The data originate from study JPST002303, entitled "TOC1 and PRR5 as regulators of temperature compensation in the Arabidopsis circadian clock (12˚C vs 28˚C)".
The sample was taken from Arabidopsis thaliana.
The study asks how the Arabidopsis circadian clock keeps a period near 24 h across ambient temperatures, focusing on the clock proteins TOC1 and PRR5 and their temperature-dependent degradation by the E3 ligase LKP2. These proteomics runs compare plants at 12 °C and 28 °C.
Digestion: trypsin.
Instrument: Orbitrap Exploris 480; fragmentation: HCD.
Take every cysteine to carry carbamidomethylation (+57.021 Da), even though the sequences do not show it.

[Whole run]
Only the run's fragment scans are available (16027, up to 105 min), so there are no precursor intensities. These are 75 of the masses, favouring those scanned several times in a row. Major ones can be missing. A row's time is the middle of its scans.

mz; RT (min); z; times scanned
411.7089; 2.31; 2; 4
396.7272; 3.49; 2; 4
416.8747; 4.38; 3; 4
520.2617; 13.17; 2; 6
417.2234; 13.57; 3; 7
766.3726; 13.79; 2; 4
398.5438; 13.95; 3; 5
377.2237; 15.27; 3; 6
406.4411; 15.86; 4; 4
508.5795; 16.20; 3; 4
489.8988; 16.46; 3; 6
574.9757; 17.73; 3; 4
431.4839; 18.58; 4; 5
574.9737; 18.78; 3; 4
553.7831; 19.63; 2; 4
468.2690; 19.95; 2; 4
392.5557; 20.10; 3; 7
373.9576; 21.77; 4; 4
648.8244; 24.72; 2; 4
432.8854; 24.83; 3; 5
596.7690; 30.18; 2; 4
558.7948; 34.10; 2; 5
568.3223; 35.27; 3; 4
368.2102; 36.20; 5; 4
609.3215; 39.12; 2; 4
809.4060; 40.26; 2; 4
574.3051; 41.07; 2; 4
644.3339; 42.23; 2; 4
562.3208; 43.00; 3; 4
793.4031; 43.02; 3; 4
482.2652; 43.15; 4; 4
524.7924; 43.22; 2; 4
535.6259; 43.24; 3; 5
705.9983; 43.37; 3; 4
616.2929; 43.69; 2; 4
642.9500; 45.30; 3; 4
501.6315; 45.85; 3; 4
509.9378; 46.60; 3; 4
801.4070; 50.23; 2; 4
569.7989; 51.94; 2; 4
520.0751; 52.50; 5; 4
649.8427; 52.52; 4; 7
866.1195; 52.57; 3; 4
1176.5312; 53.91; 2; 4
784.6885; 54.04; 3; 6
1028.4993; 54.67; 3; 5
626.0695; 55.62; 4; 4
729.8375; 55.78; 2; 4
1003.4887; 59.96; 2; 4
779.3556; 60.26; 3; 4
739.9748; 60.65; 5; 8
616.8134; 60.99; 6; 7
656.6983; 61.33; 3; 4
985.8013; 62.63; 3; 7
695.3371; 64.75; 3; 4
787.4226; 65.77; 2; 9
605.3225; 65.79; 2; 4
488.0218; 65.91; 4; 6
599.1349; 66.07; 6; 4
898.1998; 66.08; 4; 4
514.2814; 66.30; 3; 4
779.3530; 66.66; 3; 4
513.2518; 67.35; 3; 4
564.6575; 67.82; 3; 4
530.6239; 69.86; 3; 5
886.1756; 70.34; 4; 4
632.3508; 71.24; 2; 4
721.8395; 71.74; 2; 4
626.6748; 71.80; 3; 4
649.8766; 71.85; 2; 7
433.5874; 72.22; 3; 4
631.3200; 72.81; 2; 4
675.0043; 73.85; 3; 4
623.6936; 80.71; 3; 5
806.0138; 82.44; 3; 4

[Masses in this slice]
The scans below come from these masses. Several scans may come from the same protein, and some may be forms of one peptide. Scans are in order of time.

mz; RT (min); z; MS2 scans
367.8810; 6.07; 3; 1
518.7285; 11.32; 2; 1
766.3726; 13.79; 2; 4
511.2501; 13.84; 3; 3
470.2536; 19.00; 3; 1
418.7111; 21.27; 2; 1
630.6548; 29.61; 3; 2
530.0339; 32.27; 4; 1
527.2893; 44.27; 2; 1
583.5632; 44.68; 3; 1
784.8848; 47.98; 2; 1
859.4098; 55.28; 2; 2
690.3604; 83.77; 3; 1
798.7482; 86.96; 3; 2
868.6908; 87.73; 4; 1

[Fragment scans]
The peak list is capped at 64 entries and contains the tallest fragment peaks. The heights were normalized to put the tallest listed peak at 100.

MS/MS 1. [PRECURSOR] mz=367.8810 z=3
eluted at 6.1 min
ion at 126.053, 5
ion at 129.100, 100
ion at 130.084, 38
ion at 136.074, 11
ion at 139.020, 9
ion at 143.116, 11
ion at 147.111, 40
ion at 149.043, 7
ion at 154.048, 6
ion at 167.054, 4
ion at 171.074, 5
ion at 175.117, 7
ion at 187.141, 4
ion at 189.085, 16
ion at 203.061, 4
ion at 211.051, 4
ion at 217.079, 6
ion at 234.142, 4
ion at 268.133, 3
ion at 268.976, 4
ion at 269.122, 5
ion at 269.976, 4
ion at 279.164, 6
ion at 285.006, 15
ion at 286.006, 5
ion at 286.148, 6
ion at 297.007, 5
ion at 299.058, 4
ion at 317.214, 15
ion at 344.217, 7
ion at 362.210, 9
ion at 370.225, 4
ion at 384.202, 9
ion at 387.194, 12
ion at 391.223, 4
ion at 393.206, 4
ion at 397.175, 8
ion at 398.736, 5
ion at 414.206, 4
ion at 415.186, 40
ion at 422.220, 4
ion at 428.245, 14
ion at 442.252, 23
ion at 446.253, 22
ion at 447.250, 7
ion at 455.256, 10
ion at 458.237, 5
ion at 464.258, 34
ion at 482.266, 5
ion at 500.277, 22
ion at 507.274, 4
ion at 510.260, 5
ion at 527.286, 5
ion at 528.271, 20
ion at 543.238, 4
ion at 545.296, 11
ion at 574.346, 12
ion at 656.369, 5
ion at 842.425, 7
Best hit: EREIKEGIK (0.99)
Protein: Large ribosomal subunit protein uL29c (RPL29, Q9FJP3)
Fragment ions:
y1-H2O	129.100
y1-NH3	130.084
y1	147.111
b2-H2O	268.133
b2-NH3	269.122
y5-NH3++	279.164
b2	286.148
y3	317.214
y6++	344.217
b6-H2O++	384.202
a3	387.194
b6++	393.206
b3-H2O	397.175
b3	415.186
y4-H2O	428.245
y4	446.253
a4	500.277
b4-H2O	510.260
b4	528.271
y5	574.346
b5	656.369
b7	842.425

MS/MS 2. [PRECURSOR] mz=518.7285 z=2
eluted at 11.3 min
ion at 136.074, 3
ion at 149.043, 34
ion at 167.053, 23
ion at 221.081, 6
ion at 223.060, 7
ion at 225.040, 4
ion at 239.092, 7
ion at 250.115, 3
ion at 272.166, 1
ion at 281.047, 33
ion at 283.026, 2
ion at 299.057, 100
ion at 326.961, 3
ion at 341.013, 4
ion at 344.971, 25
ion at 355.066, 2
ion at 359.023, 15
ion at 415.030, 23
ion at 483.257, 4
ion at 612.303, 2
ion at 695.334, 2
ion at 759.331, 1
Best hit: NYM[Oxidation]EPNPR (0.90)
Protein: Proteasome subunit beta type-7-A (PBB1, O23710) (or a close relative)
Fragment ions:
immonium Y	136.074
a2	250.115
y2	272.166
y5	612.303
y6	759.331

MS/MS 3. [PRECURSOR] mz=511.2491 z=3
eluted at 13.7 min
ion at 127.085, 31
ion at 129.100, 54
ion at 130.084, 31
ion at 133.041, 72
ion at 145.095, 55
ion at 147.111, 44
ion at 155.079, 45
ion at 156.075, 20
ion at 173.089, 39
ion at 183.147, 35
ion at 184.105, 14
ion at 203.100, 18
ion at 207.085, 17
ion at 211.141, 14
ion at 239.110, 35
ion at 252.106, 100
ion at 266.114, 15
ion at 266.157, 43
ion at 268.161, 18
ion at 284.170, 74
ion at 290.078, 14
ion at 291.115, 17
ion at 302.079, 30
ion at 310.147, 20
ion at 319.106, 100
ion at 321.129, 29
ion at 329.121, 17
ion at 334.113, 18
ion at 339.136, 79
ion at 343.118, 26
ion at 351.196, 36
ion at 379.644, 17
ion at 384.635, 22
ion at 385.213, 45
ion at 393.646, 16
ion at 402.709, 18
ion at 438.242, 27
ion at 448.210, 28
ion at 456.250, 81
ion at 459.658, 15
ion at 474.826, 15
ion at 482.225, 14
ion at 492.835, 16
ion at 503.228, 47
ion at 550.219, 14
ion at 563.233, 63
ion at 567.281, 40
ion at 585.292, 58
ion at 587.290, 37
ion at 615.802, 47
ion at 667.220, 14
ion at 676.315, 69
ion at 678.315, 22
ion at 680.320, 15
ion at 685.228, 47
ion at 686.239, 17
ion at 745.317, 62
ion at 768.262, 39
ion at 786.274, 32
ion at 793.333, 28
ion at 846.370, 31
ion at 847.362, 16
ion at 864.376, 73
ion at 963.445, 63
Best hit: ATEGPIVADKNCEK (0.90)
Protein: Proteasome subunit beta type-7-A (PBB1, O23710) (or a close relative)
Fragment ions:
y1-H2O	129.100
y1-NH3	130.084
immonium C(cam)	133.041
a2	145.095
y1	147.111
b2-H2O	155.079
b2	173.089
GPI internal	268.161
y8++	482.225
y4	550.219
y10++	587.290
y11++	615.802
y5	678.315
y12++	680.320
y6	793.333
y7-H2O	846.370
y7	864.376
y8	963.445

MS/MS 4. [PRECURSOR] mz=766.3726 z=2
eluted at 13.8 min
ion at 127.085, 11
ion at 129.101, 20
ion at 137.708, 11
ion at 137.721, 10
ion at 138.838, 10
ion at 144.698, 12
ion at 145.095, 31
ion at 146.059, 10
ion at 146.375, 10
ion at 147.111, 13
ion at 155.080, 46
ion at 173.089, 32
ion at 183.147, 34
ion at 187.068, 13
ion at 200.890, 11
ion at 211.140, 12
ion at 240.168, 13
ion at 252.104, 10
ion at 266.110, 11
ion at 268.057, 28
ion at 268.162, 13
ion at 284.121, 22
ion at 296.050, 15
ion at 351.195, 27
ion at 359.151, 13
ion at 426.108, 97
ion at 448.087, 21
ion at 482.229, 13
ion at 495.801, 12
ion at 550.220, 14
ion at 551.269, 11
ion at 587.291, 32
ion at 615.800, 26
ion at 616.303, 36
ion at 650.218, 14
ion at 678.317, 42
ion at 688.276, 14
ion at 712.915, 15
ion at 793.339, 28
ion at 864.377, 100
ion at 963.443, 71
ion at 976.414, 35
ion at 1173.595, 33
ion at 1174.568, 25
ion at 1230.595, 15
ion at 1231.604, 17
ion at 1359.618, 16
Same neutral mass as scan 3, at another charge and at about the same time. Shared peaks include that scan's y4, y5, y6, y7, y8, y8++, y10++ and y11++.
Best hit: ATEGPIVADKNCEK (0.99)
Protein: Proteasome subunit beta type-7-A (PBB1, O23710) (or a close relative)
Fragment ions:
y1-H2O	129.101
a2	145.095
y1	147.111
b2-H2O	155.080
b2	173.089
PI-CO internal	183.147
EG internal	187.068
PI internal	211.140
GPI internal	268.162
b3-H2O	284.121
b4	359.151
y8++	482.229
y4	550.220
b6-H2O	551.269
y10++	587.291
y11++	615.800
y11++ iso1	616.303
y5	678.317
y6	793.339
y7	864.377
y8	963.443
y11	1230.595
y11 iso1	1231.604

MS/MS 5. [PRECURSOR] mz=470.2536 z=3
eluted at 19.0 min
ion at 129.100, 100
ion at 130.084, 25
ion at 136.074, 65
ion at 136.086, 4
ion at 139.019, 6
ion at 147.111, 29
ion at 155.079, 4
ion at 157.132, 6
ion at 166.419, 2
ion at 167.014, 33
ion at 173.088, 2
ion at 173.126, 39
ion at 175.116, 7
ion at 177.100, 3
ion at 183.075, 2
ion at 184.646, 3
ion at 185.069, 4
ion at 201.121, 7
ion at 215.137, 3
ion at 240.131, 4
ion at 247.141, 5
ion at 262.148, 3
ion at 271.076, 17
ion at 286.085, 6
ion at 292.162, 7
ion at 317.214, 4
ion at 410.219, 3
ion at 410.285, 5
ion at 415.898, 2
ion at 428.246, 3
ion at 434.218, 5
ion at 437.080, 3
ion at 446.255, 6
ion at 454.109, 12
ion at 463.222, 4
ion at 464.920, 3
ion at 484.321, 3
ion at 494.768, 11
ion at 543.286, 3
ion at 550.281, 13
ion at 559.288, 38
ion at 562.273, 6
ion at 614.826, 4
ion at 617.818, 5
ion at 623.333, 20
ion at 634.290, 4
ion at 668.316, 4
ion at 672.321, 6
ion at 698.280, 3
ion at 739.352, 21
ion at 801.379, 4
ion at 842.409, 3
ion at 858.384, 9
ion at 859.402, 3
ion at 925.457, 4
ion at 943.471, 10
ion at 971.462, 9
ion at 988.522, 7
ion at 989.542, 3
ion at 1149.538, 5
Best hit: YKEGLTRDEGIK (0.99)
Protein: Proteasome subunit beta type-7-A (PBB1, O23710) (or a close relative)
Fragment ions:
y1-H2O	129.100
y1-NH3	130.084
immonium Y	136.074
y1	147.111
b2	292.162
y3	317.214
y4-H2O	428.246
y4	446.255
y9++	494.768
y10-H2O++	550.281
y10++	559.288
y11-NH3++	614.826
y11++	623.333
y9	988.522
b10	1149.538

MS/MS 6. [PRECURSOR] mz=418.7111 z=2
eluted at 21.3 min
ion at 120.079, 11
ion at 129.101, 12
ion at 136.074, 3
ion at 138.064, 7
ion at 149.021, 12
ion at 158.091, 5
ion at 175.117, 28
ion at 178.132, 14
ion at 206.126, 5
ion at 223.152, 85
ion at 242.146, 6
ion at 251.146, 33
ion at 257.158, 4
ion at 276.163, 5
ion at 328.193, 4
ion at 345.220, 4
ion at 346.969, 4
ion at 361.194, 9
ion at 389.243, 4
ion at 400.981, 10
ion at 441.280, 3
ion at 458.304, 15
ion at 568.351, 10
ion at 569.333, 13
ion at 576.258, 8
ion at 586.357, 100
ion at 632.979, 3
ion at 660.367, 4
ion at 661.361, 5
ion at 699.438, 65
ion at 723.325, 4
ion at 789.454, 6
Best hit: no peptide assigned

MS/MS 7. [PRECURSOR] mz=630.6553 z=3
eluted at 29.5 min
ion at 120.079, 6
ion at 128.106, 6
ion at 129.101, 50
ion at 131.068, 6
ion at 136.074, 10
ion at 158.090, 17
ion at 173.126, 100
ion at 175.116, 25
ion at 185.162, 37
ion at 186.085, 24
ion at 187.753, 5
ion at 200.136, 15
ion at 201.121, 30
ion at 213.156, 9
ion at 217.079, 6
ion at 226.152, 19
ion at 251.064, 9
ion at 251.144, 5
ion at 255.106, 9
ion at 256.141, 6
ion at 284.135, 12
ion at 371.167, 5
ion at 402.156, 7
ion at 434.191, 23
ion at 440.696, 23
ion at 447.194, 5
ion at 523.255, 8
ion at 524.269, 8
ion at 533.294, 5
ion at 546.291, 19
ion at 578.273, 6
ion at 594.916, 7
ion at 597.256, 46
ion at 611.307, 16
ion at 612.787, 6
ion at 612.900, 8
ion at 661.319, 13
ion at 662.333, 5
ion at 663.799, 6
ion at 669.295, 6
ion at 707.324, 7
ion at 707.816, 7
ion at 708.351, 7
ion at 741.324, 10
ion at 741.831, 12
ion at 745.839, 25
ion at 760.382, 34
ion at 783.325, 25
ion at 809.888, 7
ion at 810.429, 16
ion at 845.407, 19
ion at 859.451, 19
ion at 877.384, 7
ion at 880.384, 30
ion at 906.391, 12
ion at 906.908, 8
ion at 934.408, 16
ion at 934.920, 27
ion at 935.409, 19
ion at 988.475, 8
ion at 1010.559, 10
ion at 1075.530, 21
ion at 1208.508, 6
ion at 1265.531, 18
Best hit: TVAKPKGPSGSPWYGSDR (0.90)
Protein: Chlorophyll a-b binding protein 2, chloroplastic (LHCB1.1, P0CJ48) (or a close relative)
Fragment ions:
immonium Y	136.074
y1-NH3	158.090
a2	173.126
y1	175.116
b2	201.121
SPW internal	371.167
y4	434.191
y7++	440.696
PWY internal	447.194
y5	597.256
y14++	745.839
y6	783.325
y15++	809.888
y16++	845.407
y7	880.384
b11	1010.559
y11	1208.508
y12	1265.531
Looks chimeric with: NASEVVDSAVNR/2 at m/z 630.81, with b2 186.085, b4 402.156, y5 546.291, y6 661.319, y7 760.382, y8 859.451

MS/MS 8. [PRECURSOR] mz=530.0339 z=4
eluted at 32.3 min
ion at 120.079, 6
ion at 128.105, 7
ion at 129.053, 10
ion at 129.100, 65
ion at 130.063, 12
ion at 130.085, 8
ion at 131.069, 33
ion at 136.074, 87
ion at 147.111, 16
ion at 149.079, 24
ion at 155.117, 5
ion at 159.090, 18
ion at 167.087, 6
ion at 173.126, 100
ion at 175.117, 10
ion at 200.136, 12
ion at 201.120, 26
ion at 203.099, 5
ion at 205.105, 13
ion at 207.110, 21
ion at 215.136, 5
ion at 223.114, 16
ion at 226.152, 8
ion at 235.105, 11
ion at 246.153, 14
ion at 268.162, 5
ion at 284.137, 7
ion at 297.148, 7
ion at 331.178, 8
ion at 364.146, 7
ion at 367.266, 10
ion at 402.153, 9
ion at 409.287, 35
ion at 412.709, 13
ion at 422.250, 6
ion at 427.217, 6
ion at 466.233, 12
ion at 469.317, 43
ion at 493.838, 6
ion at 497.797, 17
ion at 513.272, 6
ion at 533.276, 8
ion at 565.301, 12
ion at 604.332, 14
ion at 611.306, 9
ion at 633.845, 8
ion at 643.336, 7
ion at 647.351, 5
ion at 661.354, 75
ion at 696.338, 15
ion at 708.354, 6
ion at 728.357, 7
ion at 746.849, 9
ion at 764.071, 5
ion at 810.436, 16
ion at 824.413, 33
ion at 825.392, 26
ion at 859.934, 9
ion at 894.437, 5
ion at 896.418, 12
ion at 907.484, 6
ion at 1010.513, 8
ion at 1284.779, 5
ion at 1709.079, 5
Relative to scan 7, this peptide measures about 227.16 Da heavier. Recurring here: that scan's b2. Moved by the same mass: that scan's y4 to 661.354 (y6 here), y5 to 824.413 (y7 here).
Best hit: TVAKPKGPSGSPWYGSDRVK (0.90)
Protein: Chlorophyll a-b binding protein 2, chloroplastic (LHCB1.1, P0CJ48) (or a close relative)
Fragment ions:
y1-H2O	129.100
y1-NH3	130.085
immonium Y	136.074
y1	147.111
immonium W	159.090
a2	173.126
b2	201.120
y6++	331.178
y7++	412.709
y5	604.332
y6-H2O	643.336
y6	661.354
y14++	746.849
y7	824.413
Looks chimeric with: YAEMVYAGR/2 at m/z 530.25, with y1 175.117, b2 235.105, b3 364.146, y4 466.233, y5 565.301, y6 696.338, y8 896.418

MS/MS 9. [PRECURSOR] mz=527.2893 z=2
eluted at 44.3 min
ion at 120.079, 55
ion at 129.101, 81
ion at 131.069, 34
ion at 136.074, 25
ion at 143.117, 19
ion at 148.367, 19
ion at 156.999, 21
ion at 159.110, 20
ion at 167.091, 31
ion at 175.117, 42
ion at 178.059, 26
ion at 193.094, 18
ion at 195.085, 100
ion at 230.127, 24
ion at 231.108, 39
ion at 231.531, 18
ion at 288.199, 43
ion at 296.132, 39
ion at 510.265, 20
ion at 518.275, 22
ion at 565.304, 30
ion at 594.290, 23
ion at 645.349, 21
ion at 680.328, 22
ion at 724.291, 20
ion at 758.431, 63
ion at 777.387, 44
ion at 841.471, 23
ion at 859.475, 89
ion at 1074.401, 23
Best hit: GHTLLDEIR (0.99)
Protein: Endoribonuclease YBEY, chloroplastic (YBEY, Q8L5Z4)
Fragment ions:
a2	167.091
y1	175.117
b2	195.085
y2	288.199
b3	296.132
prec-H2O++	518.275
y5	645.349
y6	758.431
y7-H2O	841.471
y7	859.475

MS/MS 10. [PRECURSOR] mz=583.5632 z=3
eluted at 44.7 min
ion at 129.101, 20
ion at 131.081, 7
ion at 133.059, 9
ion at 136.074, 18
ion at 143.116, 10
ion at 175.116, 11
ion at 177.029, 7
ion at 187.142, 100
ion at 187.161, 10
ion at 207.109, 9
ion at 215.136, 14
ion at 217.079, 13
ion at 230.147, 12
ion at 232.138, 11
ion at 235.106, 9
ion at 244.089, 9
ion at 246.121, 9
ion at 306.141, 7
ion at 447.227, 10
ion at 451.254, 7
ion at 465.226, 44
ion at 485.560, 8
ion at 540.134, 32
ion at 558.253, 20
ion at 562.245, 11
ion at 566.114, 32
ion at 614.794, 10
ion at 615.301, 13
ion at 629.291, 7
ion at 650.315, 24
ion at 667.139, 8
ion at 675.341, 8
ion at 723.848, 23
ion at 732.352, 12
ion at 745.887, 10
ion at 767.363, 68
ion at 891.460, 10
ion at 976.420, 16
Best hit: not identified

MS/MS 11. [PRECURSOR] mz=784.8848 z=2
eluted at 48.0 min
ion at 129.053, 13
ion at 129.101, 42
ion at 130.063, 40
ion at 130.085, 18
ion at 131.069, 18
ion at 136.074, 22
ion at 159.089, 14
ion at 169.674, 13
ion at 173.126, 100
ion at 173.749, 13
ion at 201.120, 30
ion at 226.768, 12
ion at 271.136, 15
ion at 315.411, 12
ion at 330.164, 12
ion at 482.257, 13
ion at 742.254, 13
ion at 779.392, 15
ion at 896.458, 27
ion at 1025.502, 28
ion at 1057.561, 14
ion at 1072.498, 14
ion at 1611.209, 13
Best hit: TVEDVETVDVYTAK (0.90)
Protein: Uncharacterized protein (AXX17_At2g16470, A0A178W025)
Fragment ions:
y1-H2O	129.101
y1-NH3	130.085
immonium Y	136.074
a2	173.126
b2	201.120
b3	330.164
y4	482.257
y8	896.458
y9	1025.502

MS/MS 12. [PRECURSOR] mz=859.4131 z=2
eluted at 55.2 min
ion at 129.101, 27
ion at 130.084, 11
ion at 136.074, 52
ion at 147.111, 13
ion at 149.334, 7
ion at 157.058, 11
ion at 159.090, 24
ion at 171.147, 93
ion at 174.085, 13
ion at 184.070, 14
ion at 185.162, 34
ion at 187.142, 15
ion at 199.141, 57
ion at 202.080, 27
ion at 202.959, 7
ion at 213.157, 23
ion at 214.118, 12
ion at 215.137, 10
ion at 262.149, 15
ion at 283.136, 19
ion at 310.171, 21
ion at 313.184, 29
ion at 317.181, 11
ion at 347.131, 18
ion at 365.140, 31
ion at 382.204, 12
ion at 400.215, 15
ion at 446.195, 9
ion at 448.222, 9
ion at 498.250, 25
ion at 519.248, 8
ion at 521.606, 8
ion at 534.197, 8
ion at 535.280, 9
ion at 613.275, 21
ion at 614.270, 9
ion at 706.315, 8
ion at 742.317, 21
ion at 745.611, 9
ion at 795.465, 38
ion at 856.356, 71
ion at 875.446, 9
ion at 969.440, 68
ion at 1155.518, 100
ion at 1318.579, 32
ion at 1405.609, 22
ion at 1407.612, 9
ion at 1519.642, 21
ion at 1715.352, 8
Best hit: VVNSYWLNEDSTYK (0.90)
Protein: Large ribosomal subunit protein eL15z (RPL15A, O23515) (or a close relative)
Fragment ions:
y1-H2O	129.101
y1-NH3	130.084
immonium Y	136.074
y1	147.111
immonium W	159.090
a2	171.147
NS-CO internal	174.085
NS-H2O internal	184.070
b2	199.141
NS internal	202.080
VN internal	214.118
y2	310.171
b3	313.184
NSY-H2O internal	347.131
NSY internal	365.140
b4-H2O	382.204
b4	400.215
y4	498.250
y5	613.275
y6	742.317
y7	856.356
y8	969.440
y9	1155.518
y10	1318.579
y11	1405.609
y12	1519.642

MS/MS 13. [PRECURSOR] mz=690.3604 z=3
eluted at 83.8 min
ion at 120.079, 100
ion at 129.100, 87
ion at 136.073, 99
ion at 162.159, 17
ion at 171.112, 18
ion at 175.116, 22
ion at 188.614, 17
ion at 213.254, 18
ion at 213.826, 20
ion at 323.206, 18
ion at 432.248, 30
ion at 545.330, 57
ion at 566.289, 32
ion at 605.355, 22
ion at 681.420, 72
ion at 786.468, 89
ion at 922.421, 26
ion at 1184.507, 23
Best hit: SIHVEPSDGFDVGAILSVAR (0.90)
Protein: Protein VAC14 homolog (VAC14, Q9ZU97)
Fragment ions:
immonium F	120.079
VA internal	171.112
y1	175.116
y4	432.248
y5	545.330
b5	566.289
y8	786.468
b9	922.421
b11	1184.507

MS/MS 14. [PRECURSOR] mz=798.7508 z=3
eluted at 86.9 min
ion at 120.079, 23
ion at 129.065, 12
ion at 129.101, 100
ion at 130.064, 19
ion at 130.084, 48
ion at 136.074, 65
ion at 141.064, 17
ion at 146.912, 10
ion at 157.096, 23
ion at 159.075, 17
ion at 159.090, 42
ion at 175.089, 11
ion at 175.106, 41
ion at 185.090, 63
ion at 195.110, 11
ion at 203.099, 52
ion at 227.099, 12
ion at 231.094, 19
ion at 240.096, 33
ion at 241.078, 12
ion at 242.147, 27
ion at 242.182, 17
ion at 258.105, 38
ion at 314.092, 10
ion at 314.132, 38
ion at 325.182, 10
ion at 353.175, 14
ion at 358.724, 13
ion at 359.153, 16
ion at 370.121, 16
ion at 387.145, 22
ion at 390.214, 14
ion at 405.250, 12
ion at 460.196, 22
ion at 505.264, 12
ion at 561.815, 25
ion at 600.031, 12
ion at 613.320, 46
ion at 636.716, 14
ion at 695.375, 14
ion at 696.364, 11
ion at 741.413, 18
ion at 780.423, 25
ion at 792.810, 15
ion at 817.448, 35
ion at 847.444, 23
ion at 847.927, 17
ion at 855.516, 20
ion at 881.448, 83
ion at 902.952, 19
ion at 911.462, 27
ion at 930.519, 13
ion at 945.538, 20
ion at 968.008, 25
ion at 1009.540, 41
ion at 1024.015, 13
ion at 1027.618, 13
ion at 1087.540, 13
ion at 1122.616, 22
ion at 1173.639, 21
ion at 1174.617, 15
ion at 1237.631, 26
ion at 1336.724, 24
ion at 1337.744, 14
Best hit: TTEQLQEEVVDLKGELFM[Oxidation]LR (0.90)
Protein: Large ribosomal subunit protein uL29c (RPL29, Q9FJP3)
Fragment ions:
immonium F	120.079
a2	175.106
b2-H2O	185.090
b2	203.099
b3-H2O	314.132
TEQ internal	359.153
QEE internal	387.145
b4	460.196
y8++	505.264
y9++	561.815
y5	695.375
y7-CH4SO	817.448
y14++	847.444
y7	881.448
y15-NH3++	902.952
y15++	911.462
y8-CH4SO	945.538
y16++	968.008
y8	1009.540
y18-H2O++	1087.540
y9	1122.616
y10	1237.631
y11	1336.724

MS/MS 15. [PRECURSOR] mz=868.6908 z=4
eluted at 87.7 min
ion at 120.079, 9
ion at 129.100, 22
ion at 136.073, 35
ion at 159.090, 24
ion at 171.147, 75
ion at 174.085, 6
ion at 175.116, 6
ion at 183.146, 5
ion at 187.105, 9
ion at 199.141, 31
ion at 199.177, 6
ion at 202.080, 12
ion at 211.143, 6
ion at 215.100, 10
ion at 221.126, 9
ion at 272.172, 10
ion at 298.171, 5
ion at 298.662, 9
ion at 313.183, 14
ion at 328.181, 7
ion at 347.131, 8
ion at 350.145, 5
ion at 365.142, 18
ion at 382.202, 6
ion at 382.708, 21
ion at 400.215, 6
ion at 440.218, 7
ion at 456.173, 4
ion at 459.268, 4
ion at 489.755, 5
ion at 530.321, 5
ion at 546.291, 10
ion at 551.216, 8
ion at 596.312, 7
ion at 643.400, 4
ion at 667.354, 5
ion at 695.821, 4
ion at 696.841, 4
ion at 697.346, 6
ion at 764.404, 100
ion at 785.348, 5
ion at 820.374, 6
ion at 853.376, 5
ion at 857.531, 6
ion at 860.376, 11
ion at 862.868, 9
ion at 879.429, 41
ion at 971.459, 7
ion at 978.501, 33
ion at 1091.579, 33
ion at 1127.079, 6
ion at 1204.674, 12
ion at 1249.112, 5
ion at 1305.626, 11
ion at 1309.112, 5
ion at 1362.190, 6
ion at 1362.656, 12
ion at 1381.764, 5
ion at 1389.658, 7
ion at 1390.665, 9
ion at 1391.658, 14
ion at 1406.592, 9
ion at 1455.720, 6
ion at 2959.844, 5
Compared with scan 12, this peptide measures about 1753.92 Da heavier. The peaks in common include that scan's b2, b3 and b4.
Best hit: VVNSYWLNEDSTYKYYEIILVDPAHNAVR (0.99)
Protein: Large ribosomal subunit protein eL15z (RPL15A, O23515) (or a close relative)
Fragment ions:
immonium Y	136.073
immonium W	159.090
a2	171.147
NS-CO internal	174.085
y1	175.116
VD-CO internal	187.105
b2	199.141
NS internal	202.080
VD internal	215.100
y5++	298.662
b3	313.183
LVD internal	328.181
NSY-H2O internal	347.131
YW internal	350.145
NSY internal	365.142
b4-H2O	382.202
y7++	382.708
b4	400.215
y8++	440.218
YYE internal	456.173
y4	459.268
y9++	489.755
y10++	546.291
NSYW internal	551.216
y5	596.312
y6	667.354
y7	764.404
y8	879.429
y9	978.501
y10	1091.579
y11	1204.674
y22++	1305.626
y23++	1362.190

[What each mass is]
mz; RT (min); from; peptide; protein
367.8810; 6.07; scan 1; EREIKEGIK; RPL29
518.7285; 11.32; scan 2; NYM[Oxidation]EPNPR; PBB1 (or a close relative)
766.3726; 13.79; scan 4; ATEGPIVADKNCEK; PBB1 (or a close relative)
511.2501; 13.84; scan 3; ATEGPIVADKNCEK; PBB1 (or a close relative)
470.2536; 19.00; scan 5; YKEGLTRDEGIK; PBB1 (or a close relative)
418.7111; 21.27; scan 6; unknown; -
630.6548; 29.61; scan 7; TVAKPKGPSGSPWYGSDR; LHCB1.1 (or a close relative)
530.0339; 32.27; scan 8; TVAKPKGPSGSPWYGSDRVK; LHCB1.1 (or a close relative)
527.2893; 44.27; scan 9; GHTLLDEIR; YBEY
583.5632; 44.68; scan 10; unknown; -
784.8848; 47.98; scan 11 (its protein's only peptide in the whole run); TVEDVETVDVYTAK; Uncharacterized protein (A0A178W025) (rests on one peptide)
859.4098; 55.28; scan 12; VVNSYWLNEDSTYK; RPL15A (or a close relative)
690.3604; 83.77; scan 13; SIHVEPSDGFDVGAILSVAR; VAC14
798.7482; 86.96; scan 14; TTEQLQEEVVDLKGELFM[Oxidation]LR; RPL29
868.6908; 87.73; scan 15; VVNSYWLNEDSTYKYYEIILVDPAHNAVR; RPL15A (or a close relative)

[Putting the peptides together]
- Scans 1 and 14: 2 peptides of Large ribosomal subunit protein uL29c (RPL29, Q9FJP3). These scans cover residues 74-93 and 123-131 of its 173 residues.
- Scans 2, 3, 4 and 5: 3 peptides of Proteasome subunit beta type-7-A (PBB1, O23710). These scans cover residues 59-72, 181-192 and 227-234 of its 273 residues. Each could also come from a close relative.
- Scans 7 and 8: 2 peptides of Chlorophyll a-b binding protein 2, chloroplastic (LHCB1.1, P0CJ48). These scans cover residues 38-57 of its 267 residues. Each could also come from a close relative.
- Scans 12 and 15: 2 peptides of Large ribosomal subunit protein eL15z (RPL15A, O23515). These scans cover residues 115-143 of its 204 residues. Each could also come from a close relative.